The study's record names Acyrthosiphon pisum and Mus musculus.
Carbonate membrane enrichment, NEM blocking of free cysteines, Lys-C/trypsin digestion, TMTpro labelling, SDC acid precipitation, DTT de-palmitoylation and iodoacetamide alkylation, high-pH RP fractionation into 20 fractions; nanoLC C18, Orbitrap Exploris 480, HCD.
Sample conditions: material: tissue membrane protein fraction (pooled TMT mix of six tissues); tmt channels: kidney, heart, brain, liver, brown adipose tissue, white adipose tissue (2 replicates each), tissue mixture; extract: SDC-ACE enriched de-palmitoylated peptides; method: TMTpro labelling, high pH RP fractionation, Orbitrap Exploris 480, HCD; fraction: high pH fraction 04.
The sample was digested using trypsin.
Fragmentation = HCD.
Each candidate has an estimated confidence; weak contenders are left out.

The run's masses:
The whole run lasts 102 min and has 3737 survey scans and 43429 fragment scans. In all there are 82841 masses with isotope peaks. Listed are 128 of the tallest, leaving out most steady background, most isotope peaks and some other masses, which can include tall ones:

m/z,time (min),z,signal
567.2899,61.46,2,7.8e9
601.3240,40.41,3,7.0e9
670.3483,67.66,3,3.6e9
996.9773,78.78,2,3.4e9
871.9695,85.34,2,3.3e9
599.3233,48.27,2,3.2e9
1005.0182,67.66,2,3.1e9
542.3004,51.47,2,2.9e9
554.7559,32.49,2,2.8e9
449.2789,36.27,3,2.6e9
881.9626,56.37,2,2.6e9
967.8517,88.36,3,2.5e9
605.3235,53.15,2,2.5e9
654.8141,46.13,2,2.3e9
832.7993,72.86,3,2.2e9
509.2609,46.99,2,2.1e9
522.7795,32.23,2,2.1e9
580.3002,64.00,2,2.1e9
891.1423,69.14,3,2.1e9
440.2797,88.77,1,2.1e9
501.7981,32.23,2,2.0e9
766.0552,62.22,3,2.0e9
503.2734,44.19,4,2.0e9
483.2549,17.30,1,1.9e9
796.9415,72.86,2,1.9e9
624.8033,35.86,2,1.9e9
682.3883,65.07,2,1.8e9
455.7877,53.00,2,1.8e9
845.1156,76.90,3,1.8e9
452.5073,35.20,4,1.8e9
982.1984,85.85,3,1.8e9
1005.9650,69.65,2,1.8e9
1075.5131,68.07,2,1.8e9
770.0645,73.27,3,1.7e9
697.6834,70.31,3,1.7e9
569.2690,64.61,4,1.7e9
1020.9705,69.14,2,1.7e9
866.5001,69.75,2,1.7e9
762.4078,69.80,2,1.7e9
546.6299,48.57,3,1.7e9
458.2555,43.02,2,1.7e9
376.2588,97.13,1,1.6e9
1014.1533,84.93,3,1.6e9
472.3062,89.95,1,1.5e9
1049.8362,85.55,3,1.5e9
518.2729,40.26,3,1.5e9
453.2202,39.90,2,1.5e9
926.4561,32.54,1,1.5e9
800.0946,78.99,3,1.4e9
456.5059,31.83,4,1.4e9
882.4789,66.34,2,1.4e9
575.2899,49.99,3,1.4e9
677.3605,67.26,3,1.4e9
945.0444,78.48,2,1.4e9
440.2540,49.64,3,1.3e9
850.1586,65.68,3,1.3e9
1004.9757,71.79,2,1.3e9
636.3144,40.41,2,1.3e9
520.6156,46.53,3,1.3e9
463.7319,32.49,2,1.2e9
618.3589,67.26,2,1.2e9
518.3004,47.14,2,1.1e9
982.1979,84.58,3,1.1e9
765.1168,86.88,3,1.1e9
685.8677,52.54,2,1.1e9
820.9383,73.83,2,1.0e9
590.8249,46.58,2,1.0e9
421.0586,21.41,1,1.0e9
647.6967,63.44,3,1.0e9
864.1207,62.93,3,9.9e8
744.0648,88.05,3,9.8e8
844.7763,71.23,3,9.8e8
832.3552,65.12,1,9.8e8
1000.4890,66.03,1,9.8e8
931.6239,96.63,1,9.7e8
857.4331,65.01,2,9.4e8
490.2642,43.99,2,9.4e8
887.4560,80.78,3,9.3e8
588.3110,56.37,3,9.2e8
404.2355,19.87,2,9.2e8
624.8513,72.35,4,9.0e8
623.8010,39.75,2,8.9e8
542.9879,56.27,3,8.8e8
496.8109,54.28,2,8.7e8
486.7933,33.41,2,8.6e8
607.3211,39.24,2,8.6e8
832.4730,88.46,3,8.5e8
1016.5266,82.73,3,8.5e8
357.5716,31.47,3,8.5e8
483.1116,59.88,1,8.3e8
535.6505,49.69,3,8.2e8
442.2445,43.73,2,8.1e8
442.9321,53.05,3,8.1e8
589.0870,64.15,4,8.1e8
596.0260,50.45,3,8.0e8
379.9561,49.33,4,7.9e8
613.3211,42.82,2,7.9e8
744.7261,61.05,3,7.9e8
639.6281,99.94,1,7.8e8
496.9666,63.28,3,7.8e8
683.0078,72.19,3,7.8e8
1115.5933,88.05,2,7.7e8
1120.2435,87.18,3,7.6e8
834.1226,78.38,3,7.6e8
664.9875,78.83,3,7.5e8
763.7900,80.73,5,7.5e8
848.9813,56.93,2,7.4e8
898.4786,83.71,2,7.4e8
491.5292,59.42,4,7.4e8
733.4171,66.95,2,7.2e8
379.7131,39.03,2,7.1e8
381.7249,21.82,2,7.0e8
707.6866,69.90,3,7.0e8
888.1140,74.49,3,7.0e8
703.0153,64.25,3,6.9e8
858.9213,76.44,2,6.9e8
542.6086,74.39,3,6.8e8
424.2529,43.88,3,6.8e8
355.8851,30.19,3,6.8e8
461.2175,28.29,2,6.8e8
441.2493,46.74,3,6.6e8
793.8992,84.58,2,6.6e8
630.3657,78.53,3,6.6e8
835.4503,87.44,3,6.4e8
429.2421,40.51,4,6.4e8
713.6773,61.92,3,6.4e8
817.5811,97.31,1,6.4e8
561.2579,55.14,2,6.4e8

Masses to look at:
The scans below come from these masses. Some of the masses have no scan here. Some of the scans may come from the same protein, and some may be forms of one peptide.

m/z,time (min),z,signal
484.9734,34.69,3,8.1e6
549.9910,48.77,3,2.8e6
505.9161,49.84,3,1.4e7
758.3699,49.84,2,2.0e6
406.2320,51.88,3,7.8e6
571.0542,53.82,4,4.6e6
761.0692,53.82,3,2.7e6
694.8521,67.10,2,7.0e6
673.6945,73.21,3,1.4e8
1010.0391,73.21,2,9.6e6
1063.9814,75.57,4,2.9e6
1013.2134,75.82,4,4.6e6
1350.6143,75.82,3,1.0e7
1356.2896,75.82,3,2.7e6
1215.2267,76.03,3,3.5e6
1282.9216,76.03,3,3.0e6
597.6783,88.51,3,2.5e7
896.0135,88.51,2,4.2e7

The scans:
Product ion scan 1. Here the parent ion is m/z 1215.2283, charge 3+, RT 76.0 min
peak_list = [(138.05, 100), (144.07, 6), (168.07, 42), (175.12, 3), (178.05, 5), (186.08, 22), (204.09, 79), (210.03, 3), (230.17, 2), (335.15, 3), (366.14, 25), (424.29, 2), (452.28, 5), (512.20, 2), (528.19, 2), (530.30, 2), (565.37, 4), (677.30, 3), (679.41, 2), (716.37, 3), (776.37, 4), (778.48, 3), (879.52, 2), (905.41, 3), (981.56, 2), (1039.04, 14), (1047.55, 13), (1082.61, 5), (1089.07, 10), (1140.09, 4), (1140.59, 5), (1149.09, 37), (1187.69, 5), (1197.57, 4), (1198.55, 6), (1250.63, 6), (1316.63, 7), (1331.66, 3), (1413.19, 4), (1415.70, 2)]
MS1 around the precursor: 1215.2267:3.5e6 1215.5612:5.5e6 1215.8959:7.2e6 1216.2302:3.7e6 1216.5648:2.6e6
Ion assignments: 175.12 y1 +R, 335.15 y2 +C(cam), 677.30 y5 +NVE, 776.37 y6 +V, 905.41 y7 +E, 1316.63 y11, 1415.70 y12 +V, 452.28 b1 +(tmtpro)-F, 565.37 b2 +L, 679.41 b3 +N, 778.48 b4 +V, 879.52 b5 +T, 1197.57 y10-H2O, 1198.55 y10-NH3, 424.29 a1, 138.05 oxonium HexNAc fragment, 144.07 oxonium HexNAc fragment, 168.07 oxonium HexNAc-2H2O, 186.08 oxonium HexNAc-H2O, 204.09 oxonium HexNAc, 366.14 oxonium HexHexNAc, 512.20 oxonium HexHexNAcFuc, 528.19 oxonium Hex2HexNAc, 1047.55 Y0²⁺, 1149.09 Y1²⁺, 1250.63 Y2²⁺, 1331.66 Y3²⁺
Leading candidate: (tmtpro)-FLNVTPNVEVNVEC(cam)R carrying about 1550 Da of N-glycan of unsettled composition, probability 90%

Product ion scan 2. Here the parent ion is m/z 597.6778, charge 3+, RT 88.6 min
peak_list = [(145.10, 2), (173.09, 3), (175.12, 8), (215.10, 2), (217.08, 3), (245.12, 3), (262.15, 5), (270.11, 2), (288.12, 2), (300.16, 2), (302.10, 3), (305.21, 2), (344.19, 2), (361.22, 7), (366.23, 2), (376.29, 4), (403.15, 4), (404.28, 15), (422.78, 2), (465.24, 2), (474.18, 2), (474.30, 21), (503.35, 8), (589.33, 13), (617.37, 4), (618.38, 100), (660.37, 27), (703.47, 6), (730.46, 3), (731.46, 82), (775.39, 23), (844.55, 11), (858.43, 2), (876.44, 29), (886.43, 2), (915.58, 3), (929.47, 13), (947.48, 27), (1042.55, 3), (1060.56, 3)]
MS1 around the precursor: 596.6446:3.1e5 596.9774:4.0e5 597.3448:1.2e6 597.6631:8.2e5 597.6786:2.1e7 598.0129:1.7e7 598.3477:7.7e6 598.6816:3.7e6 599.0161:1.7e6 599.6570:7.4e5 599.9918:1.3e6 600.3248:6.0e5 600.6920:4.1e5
Ion assignments: 175.12 y1 +R, 262.15 y2 +S, 361.22 y3 +V, 474.30 y4 +I, 589.33 y5 +D, 660.37 y6 +A, 775.39 y7 +D, 876.44 y8 +T, 947.48 y9 +A, 1060.56 y10 +L, 404.28 b1 +(tmtpro)-V, 503.35 b2 +V, 618.38 b3 +D, 731.46 b4 +L, 844.55 b5 +L, 915.58 b6 +A, 245.12 y2-NH3, 344.19 y3-NH3, 858.43 y8-H2O, 929.47 y9-H2O, 465.24 y9-H2O²⁺, 1042.55 y10-H2O, 376.29 a1, 703.47 a4, 145.10 int. AT-CO, 173.09 int. AT, 215.10 int. VD, 217.08 int. TD, 270.11 int. ATD-H2O, 288.12 int. ATD, 300.16 int. ADI, 302.10 int. DAD, 403.15 int. TDAD, 305.21 whole tag
Leading candidate: (tmtpro)-VVDLLATDADIVSR, probability 99%

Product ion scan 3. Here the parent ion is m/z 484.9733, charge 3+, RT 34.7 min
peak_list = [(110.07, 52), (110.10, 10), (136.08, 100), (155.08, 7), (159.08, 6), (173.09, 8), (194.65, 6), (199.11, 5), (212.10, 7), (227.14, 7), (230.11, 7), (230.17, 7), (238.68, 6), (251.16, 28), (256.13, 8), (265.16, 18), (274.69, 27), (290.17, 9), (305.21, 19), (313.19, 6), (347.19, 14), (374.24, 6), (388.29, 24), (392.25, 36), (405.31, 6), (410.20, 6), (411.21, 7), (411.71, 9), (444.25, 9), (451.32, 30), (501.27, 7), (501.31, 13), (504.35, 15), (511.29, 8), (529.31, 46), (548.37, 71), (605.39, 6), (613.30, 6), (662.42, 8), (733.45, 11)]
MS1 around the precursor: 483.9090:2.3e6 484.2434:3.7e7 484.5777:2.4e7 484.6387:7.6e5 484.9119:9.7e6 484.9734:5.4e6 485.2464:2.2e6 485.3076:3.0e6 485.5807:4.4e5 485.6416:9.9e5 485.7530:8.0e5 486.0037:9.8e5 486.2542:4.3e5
Ion assignments: 451.32 y1 +K(tmtpro), 548.37 y2 +P, 274.69 y2²⁺, 504.35 b2 +K(tmtpro)A, 605.39 b3 +T, 662.42 b4 +G, 733.45 b5 +A, 405.31 a1, 212.10 int. ATG-H2O, 230.11 int. ATG, 305.21 whole tag
Leading candidate: K(tmtpro)ATGAATPK(tmtpro), probability 85%

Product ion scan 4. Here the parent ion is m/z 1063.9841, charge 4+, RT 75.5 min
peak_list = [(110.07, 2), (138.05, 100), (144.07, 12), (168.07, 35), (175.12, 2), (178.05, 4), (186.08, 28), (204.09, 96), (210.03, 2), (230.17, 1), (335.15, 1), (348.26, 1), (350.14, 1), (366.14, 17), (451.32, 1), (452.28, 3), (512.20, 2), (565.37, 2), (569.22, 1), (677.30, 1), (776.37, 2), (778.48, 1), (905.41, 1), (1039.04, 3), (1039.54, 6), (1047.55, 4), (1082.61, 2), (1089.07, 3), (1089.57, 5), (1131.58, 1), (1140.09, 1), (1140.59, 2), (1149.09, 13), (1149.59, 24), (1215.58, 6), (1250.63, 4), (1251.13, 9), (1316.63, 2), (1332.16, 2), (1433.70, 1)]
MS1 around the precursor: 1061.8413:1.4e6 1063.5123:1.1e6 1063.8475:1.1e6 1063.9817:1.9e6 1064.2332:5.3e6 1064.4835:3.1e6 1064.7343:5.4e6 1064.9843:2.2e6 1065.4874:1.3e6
Ion assignments: 175.12 y1 +R, 335.15 y2 +C(cam), 677.30 y5 +NVE, 776.37 y6 +V, 905.41 y7 +E, 1215.58 y10 +PNV, 1316.63 y11 +T, 452.28 b1 +(tmtpro)-F, 565.37 b2 +L, 778.48 b4 +NV, 138.05 oxonium HexNAc fragment, 144.07 oxonium HexNAc fragment, 168.07 oxonium HexNAc-2H2O, 186.08 oxonium HexNAc-H2O, 204.09 oxonium HexNAc, 366.14 oxonium HexHexNAc, 512.20 oxonium HexHexNAcFuc, 1047.55 Y0²⁺, 1149.09 Y1²⁺, 1250.63 Y2²⁺, 1149.59 Y1²⁺ isotope, 1251.13 Y2²⁺ isotope
Leading candidate: (tmtpro)-FLNVTPNVEVNVEC(cam)R with an N-glycan of about 2159 Da, composition not settled, probability 90%

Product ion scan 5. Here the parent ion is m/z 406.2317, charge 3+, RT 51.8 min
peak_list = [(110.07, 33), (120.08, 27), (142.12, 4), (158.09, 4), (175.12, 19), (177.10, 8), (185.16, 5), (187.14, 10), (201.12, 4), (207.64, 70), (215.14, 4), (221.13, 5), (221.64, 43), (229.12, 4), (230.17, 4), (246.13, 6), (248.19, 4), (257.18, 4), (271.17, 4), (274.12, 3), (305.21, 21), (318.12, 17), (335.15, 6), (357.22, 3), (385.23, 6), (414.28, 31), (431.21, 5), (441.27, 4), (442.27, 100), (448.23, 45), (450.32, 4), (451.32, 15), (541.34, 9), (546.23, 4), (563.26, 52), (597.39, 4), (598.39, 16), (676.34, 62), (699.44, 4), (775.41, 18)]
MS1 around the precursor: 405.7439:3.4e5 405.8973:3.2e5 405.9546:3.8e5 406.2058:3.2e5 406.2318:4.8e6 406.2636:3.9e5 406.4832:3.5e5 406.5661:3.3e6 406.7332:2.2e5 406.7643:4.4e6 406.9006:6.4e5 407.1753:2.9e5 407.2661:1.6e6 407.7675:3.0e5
Ion assignments: 175.12 y1 +R, 335.15 y2 +C(cam), 448.23 y3 +L, 563.26 y4 +D, 676.34 y5 +L, 775.41 y6 +V, 442.27 b1 +(tmtpro)-H, 221.64 b1²⁺, 541.34 b2 +V, 271.17 b2²⁺, 385.23 b4²⁺ +LD, 158.09 y1-NH3, 318.12 y2-NH3, 431.21 y3-NH3, 546.23 y4-NH3, 414.28 a1, 201.12 int. LD-CO, 229.12 int. LD, 246.13 int. LC(cam)-CO, 274.12 int. LC(cam), 441.27 int. VLDL, 110.07 immonium H, 305.21 whole tag
Leading candidate: (tmtpro)-HVLDLC(cam)R, probability 99%

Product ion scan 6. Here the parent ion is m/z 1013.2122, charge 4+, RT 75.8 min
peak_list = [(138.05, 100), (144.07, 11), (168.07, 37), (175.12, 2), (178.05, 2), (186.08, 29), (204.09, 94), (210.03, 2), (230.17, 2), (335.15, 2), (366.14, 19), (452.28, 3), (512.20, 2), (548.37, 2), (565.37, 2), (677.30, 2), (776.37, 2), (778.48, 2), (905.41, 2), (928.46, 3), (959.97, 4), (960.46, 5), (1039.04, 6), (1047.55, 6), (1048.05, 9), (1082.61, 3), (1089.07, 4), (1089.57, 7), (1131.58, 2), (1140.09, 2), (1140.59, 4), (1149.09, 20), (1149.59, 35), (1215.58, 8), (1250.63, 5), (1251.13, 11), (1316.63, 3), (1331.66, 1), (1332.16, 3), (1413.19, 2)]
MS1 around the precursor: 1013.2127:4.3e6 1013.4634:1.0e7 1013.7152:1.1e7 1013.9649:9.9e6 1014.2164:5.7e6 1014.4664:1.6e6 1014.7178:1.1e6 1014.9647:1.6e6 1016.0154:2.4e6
Ion assignments: 175.12 y1 +R, 335.15 y2 +C(cam), 677.30 y5 +NVE, 776.37 y6 +V, 905.41 y7 +E, 1215.58 y10 +PNV, 1316.63 y11 +T, 452.28 b1 +(tmtpro)-F, 565.37 b2 +L, 778.48 b4 +NV, 138.05 oxonium HexNAc fragment, 144.07 oxonium HexNAc fragment, 168.07 oxonium HexNAc-2H2O, 186.08 oxonium HexNAc-H2O, 204.09 oxonium HexNAc, 366.14 oxonium HexHexNAc, 512.20 oxonium HexHexNAcFuc, 1047.55 Y0²⁺, 1149.09 Y1²⁺, 1250.63 Y2²⁺, 1331.66 Y3²⁺, 1048.05 Y0²⁺ isotope, 1149.59 Y1²⁺ isotope, 1251.13 Y2²⁺ isotope, 1332.16 Y3²⁺ isotope
Leading candidate: (tmtpro)-FLNVTPNVEVNVEC(cam)R, glycosylated (about 1956 Da of glycan, composition uncertain), probability 90%

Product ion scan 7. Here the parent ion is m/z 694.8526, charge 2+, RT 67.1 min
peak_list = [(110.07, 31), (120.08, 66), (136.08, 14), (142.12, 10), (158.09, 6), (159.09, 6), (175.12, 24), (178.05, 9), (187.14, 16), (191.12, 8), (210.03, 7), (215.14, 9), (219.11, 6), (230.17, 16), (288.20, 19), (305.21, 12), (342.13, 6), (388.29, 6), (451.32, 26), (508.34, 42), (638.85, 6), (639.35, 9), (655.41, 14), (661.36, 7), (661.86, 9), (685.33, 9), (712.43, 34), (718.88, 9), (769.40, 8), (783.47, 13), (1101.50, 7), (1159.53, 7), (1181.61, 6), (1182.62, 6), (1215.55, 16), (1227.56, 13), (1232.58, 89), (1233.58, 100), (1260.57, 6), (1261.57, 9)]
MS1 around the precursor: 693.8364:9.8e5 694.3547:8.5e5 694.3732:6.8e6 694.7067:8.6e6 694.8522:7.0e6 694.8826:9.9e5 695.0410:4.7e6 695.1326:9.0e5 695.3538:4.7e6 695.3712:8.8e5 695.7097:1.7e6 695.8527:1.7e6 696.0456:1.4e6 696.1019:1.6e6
Ion assignments: 175.12 y1 +R, 288.20 y2 +L, 685.33 b3 +(tmtpro)-GYC(cam), 1101.50 b6 +WTE, 158.09 y1-NH3, 136.08 immonium Y, 159.09 immonium W, 305.21 whole tag
Leading candidate: (tmtpro)-GYC(cam)WTELR, probability 90%

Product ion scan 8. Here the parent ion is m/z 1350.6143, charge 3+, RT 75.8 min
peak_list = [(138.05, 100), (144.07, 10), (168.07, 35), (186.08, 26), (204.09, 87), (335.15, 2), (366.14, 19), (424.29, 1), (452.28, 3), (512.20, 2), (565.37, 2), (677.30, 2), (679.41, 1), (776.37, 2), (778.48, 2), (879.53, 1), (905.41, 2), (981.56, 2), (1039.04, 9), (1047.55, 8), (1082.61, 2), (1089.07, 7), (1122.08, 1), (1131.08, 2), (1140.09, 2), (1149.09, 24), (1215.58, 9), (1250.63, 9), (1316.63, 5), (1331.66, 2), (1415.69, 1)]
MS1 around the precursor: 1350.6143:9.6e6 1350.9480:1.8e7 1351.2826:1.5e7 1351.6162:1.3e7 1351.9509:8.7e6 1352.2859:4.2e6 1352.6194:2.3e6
Ion assignments: 335.15 y2 +C(cam)R, 677.30 y5 +NVE, 776.37 y6 +V, 905.41 y7 +E, 1215.58 y10 +PNV, 1316.63 y11 +T, 1415.69 y12 +V, 452.28 b1 +(tmtpro)-F, 565.37 b2 +L, 679.41 b3 +N, 778.48 b4 +V, 879.53 b5 +T, 424.29 a1, 138.05 oxonium HexNAc fragment, 144.07 oxonium HexNAc fragment, 168.07 oxonium HexNAc-2H2O, 186.08 oxonium HexNAc-H2O, 204.09 oxonium HexNAc, 366.14 oxonium HexHexNAc, 512.20 oxonium HexHexNAcFuc, 1047.55 Y0²⁺, 1149.09 Y1²⁺, 1250.63 Y2²⁺, 1331.66 Y3²⁺
Leading candidate: (tmtpro)-FLNVTPNVEVNVEC(cam)R with an N-glycan of about 1956 Da, composition not settled, probability 90%

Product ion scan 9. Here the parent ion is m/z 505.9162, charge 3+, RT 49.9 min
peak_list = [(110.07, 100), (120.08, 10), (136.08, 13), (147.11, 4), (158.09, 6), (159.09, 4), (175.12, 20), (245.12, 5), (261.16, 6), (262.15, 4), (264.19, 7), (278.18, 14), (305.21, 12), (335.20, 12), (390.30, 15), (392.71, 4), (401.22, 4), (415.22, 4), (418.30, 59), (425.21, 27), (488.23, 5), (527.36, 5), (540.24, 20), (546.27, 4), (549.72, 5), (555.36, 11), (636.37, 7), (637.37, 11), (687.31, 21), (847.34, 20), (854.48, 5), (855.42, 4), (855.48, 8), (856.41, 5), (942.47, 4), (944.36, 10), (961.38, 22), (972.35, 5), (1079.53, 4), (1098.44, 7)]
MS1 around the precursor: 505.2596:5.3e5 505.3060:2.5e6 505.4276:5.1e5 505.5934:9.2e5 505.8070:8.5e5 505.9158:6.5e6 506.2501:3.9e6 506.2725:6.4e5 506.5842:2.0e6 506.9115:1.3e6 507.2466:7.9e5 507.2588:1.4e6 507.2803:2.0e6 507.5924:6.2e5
Ion assignments: 175.12 y1 +R, 262.15 y2 +S, 425.21 y3 +Y, 540.24 y4 +D, 687.31 y5 +F, 847.34 y6 +C(cam), 961.38 y7 +N, 1098.44 y8 +H, 549.72 y8²⁺, 418.30 b1 +(tmtpro)-L, 555.36 b2 +H, 278.18 b2²⁺, 335.20 b3²⁺ +N, 415.22 b4²⁺ +C(cam), 546.27 b6²⁺ +FD, 158.09 y1-NH3, 245.12 y2-NH3, 944.36 y7-NH3, 390.30 a1, 527.36 a2, 110.07 immonium H, 120.08 immonium F, 136.08 immonium Y, 305.21 whole tag
Leading candidate: (tmtpro)-LHNC(cam)FDYSR, probability 99%

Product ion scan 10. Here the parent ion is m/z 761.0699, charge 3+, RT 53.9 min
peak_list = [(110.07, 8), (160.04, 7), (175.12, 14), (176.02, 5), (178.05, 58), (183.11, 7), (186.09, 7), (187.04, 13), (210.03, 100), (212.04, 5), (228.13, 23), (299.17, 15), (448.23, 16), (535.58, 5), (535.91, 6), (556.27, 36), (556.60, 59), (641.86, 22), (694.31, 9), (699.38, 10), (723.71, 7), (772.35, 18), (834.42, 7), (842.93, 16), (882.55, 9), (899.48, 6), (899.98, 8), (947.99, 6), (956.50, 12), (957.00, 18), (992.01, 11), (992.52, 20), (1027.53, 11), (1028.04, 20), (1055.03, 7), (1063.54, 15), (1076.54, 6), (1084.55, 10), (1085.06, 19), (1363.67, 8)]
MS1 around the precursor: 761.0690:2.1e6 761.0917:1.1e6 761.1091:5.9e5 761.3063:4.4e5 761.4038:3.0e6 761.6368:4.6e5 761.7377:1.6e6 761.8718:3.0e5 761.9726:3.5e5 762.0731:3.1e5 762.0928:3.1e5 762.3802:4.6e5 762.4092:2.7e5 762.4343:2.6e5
Ion assignments: 175.12 y1 +R, 882.55 y5, 641.86 y8²⁺ +ERD, 699.38 y9²⁺ +D, 842.93 y12²⁺ +ATD, 899.48 y13²⁺ +I, 956.50 y14²⁺ +N, 992.01 y15²⁺ +A, 1027.53 y16²⁺ +A, 1084.55 y17²⁺ +N, 228.13 b2 +IN, 299.17 b3 +A, 834.42 y12-NH3²⁺, 947.99 y14-NH3²⁺, 899.98 y13²⁺ isotope, 957.00 y14²⁺ isotope, 992.52 y15²⁺ isotope, 1028.04 y16²⁺ isotope, 1085.06 y17²⁺ isotope
Leading candidate: INAANIATDDERDK(tmtpro)FAGR, probability 99%

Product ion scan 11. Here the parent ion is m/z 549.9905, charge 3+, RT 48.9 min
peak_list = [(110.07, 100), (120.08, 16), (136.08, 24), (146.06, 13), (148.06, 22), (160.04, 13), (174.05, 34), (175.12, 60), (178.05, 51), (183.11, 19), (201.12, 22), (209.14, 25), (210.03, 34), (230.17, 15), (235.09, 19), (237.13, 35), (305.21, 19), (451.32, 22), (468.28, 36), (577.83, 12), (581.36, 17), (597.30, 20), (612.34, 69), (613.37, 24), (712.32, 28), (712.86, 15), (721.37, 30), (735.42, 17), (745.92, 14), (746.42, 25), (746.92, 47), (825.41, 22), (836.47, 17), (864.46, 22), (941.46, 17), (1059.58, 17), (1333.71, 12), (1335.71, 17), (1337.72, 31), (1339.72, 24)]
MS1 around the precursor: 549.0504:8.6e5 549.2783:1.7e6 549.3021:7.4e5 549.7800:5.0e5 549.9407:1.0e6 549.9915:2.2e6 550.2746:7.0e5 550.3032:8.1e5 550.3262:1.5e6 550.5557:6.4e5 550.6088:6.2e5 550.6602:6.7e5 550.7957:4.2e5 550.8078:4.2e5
Ion assignments: 175.12 y1 +R, 468.28 b1 +(tmtpro)-Y, 136.08 immonium Y, 305.21 whole tag
Leading candidate: (tmtpro)-YTEK(tmtpro)ETLR, probability 90%

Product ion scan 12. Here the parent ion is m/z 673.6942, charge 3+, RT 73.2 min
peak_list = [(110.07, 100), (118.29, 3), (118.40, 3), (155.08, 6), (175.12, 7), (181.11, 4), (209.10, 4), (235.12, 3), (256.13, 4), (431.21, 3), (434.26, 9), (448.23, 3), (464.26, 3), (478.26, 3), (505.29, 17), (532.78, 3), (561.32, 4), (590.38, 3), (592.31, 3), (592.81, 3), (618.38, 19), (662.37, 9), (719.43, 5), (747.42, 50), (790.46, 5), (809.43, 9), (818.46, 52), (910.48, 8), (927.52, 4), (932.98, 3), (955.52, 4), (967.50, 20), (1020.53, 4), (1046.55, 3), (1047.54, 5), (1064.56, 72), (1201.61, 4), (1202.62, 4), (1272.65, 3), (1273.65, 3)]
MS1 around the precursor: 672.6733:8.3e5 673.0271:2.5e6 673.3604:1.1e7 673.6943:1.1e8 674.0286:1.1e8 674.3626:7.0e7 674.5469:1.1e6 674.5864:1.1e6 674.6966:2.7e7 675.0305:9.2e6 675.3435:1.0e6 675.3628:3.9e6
Ion assignments: 175.12 y1 +R, 448.23 y3 +C(cam)I, 561.32 y4 +L, 662.37 y5 +T, 809.43 y6 +F, 910.48 y7 +T, 967.50 y8 +G, 1064.56 y9 +P, 532.78 y9²⁺, 1201.61 y10 +H, 1272.65 y11 +A, 434.26 b1 +(tmtpro)-E, 505.29 b2 +A, 618.38 b3 +L, 747.42 b4 +E, 818.46 b5 +A, 955.52 b6 +H, 478.26 b6²⁺, 431.21 y3-NH3, 1046.55 y9-H2O, 1047.54 y9-NH3, 592.31 y10-H2O²⁺, 590.38 a3, 719.43 a4, 790.46 a5, 927.52 a6, 155.08 int. PG, 181.11 int. AH-CO, 209.10 int. AH, 235.12 int. HP, 256.13 int. PGT, 110.07 immonium H, 592.81 y10-H2O²⁺ isotope, 1202.62 y10 isotope, 1273.65 y11 isotope
Leading candidate: (tmtpro)-EALEAHPGTFTLC(cam)IR, probability 99%

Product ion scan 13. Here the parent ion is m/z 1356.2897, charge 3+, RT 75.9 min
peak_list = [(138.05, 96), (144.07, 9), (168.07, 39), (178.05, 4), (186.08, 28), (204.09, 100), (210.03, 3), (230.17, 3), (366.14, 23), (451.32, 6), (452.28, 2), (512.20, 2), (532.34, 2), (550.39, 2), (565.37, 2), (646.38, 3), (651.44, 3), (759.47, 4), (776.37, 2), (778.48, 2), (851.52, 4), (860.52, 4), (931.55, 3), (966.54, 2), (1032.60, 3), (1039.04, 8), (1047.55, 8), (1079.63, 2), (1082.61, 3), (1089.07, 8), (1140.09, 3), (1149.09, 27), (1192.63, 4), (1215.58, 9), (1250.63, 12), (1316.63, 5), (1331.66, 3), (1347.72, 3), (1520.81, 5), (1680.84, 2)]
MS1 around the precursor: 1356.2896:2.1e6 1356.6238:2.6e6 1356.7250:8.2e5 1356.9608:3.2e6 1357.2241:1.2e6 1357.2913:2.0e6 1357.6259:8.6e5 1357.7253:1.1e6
Ion assignments: 776.37 y6, 1215.58 y10, 1316.63 y11 +T, 452.28 b1 +(tmtpro)-F, 565.37 b2 +L, 778.48 b4 +NV, 138.05 oxonium HexNAc fragment, 144.07 oxonium HexNAc fragment, 168.07 oxonium HexNAc-2H2O, 186.08 oxonium HexNAc-H2O, 204.09 oxonium HexNAc, 366.14 oxonium HexHexNAc, 512.20 oxonium HexHexNAcFuc, 1047.55 Y0²⁺, 1149.09 Y1²⁺, 1250.63 Y2²⁺, 1331.66 Y3²⁺
Leading candidate: (tmtpro)-FLNVTPNVEVNVEC(cam)R carrying about 1972 Da of N-glycan of unsettled composition, taking the precursor as the M+1 isotope peak, probability 90%

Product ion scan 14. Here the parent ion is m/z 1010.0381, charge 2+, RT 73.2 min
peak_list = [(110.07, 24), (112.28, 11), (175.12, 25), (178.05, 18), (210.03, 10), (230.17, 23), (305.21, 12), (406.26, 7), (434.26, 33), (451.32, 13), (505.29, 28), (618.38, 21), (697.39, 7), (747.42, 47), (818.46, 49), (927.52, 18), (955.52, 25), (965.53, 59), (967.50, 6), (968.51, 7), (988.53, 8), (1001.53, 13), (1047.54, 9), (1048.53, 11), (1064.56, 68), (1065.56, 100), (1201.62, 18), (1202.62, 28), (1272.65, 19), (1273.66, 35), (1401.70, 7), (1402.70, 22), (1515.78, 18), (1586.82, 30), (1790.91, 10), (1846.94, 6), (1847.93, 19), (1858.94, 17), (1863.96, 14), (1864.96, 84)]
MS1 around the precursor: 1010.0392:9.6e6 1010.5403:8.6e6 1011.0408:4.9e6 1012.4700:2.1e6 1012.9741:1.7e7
The same neutral mass as scan 12, at another charge and at about the same time. The peaks in common include that scan's b4, b5, b6, y1, y8, y9, y10 and y11.
Ion assignments: 175.12 y1 +R, 967.50 y8, 1064.56 y9 +P, 1201.62 y10 +H, 1272.65 y11 +A, 1401.70 y12 +E, 434.26 b1 +(tmtpro)-E, 505.29 b2 +A, 618.38 b3 +L, 747.42 b4 +E, 818.46 b5 +A, 955.52 b6 +H, 1047.54 y9-NH3, 406.26 a1, 927.52 a6, 110.07 immonium H, 305.21 whole tag, 968.51 y8 isotope, 1048.53 y9-NH3 isotope
Leading candidate: (tmtpro)-EALEAHPGTFTLC(cam)IR, probability 99%

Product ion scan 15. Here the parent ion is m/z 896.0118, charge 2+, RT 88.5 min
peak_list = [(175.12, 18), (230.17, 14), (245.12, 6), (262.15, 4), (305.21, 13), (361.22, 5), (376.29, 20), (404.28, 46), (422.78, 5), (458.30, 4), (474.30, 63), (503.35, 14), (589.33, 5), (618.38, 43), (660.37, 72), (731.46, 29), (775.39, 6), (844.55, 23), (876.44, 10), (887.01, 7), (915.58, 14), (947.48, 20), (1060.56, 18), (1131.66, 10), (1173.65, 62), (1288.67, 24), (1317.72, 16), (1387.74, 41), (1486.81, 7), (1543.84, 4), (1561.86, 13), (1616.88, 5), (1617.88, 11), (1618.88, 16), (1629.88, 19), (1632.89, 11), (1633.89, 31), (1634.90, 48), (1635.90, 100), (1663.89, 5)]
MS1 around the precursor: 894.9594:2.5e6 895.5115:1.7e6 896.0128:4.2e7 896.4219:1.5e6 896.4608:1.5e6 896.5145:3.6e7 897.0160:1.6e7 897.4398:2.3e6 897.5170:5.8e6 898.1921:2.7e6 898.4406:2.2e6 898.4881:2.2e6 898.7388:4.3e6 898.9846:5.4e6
Same neutral mass as scan 2, in a different charge state and at about the same time. Shared peaks include scan 2's y3, y4, y5, y6, y7, y8, y9 and y10.
Ion assignments: 175.12 y1 +R, 262.15 y2 +S, 361.22 y3 +V, 474.30 y4 +I, 589.33 y5 +D, 660.37 y6 +A, 775.39 y7 +D, 876.44 y8 +T, 947.48 y9 +A, 1060.56 y10 +L, 1173.65 y11 +L, 1288.67 y12 +D, 1387.74 y13 +V, 404.28 b1 +(tmtpro)-V, 503.35 b2 +V, 618.38 b3 +D, 731.46 b4 +L, 844.55 b5 +L, 915.58 b6 +A, 1131.66 b8 +TD, 1317.72 b10 +AD, 245.12 y2-NH3, 376.29 a1, 887.01 p-H2O²⁺, 305.21 whole tag
Leading candidate: (tmtpro)-VVDLLATDADIVSR, probability 99%

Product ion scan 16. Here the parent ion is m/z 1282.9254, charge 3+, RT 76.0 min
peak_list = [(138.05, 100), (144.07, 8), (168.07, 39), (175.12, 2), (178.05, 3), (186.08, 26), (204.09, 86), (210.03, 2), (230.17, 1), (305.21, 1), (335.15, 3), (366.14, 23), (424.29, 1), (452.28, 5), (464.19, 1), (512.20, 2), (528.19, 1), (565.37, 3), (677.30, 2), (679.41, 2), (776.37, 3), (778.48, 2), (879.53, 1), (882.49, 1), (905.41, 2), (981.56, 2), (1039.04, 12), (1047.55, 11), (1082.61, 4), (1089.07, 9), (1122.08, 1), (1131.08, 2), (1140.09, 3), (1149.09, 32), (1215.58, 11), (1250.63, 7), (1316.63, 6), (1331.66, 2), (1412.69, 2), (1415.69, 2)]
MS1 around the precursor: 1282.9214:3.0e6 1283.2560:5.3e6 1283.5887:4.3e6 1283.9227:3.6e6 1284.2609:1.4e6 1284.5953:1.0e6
Ion assignments: 175.12 y1 +R, 335.15 y2 +C(cam), 464.19 y3 +E, 677.30 y5 +NV, 776.37 y6 +V, 905.41 y7 +E, 1215.58 y10 +PNV, 1316.63 y11 +T, 1415.69 y12 +V, 452.28 b1 +(tmtpro)-F, 565.37 b2 +L, 679.41 b3 +N, 778.48 b4 +V, 879.53 b5 +T, 424.29 a1, 138.05 oxonium HexNAc fragment, 144.07 oxonium HexNAc fragment, 168.07 oxonium HexNAc-2H2O, 186.08 oxonium HexNAc-H2O, 204.09 oxonium HexNAc, 366.14 oxonium HexHexNAc, 512.20 oxonium HexHexNAcFuc, 528.19 oxonium Hex2HexNAc, 1047.55 Y0²⁺, 1149.09 Y1²⁺, 1250.63 Y2²⁺, 1331.66 Y3²⁺, 1412.69 Y4²⁺, 305.21 whole tag
Leading candidate: (tmtpro)-FLNVTPNVEVNVEC(cam)R carrying about 1753 Da of N-glycan of unsettled composition, probability 90%

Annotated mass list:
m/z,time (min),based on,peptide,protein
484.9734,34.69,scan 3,K(tmtpro)ATGAATPK(tmtpro),H1-2 (or a close relative)
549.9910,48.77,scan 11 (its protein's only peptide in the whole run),(tmtpro)-YTEK(tmtpro)ETLR,Herc4 (rests on one peptide)
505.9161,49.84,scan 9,(tmtpro)-LHNC(cam)FDYSR,Extl3
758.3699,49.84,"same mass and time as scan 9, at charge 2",(tmtpro)-LHNC(cam)FDYSR,Extl3
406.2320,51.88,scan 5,(tmtpro)-HVLDLC(cam)R,Extl3
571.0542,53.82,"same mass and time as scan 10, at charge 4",INAANIATDDERDK(tmtpro)FAGR,Atp1b2
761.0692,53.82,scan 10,INAANIATDDERDK(tmtpro)FAGR,Atp1b2
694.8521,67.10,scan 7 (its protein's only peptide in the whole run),(tmtpro)-GYC(cam)WTELR,Panx2 (rests on one peptide)
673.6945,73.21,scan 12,(tmtpro)-EALEAHPGTFTLC(cam)IR,Mogat1
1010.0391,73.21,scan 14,(tmtpro)-EALEAHPGTFTLC(cam)IR,Mogat1
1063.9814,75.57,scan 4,(tmtpro)-FLNVTPNVEVNVEC(cam)R carrying about 2159 Da of N-glycan of unsettled composition,Atp1b2
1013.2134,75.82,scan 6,"(tmtpro)-FLNVTPNVEVNVEC(cam)R with an N-glycan of about 1956 Da, composition not settled",Atp1b2
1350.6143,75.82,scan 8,(tmtpro)-FLNVTPNVEVNVEC(cam)R plus an N-glycan near 1956 Da; its composition is open,Atp1b2
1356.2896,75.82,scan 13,"(tmtpro)-FLNVTPNVEVNVEC(cam)R carrying about 1972 Da of N-glycan of unsettled composition, taking the precursor as the M+1 isotope peak",Atp1b2
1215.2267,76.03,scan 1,"(tmtpro)-FLNVTPNVEVNVEC(cam)R with an N-glycan of about 1550 Da, composition not settled",Atp1b2
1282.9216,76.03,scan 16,(tmtpro)-FLNVTPNVEVNVEC(cam)R carrying about 1753 Da of N-glycan of unsettled composition,Atp1b2
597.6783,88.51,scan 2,(tmtpro)-VVDLLATDADIVSR,Adss1
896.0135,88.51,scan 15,(tmtpro)-VVDLLATDADIVSR,Adss1

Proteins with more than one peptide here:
- Scans 1, 4, 6, 8, 10, 13 and 16: 2 peptides of Sodium/potassium-transporting ATPase subunit beta-2 (Atp1b2, P14231). These scans cover residues 248-280 of its 290 residues.
- Scans 5 and 9: 2 peptides of Exostosin-like 3 (Extl3, Q9WVL6). These scans cover residues 78-84 and 179-187 of its 918 residues.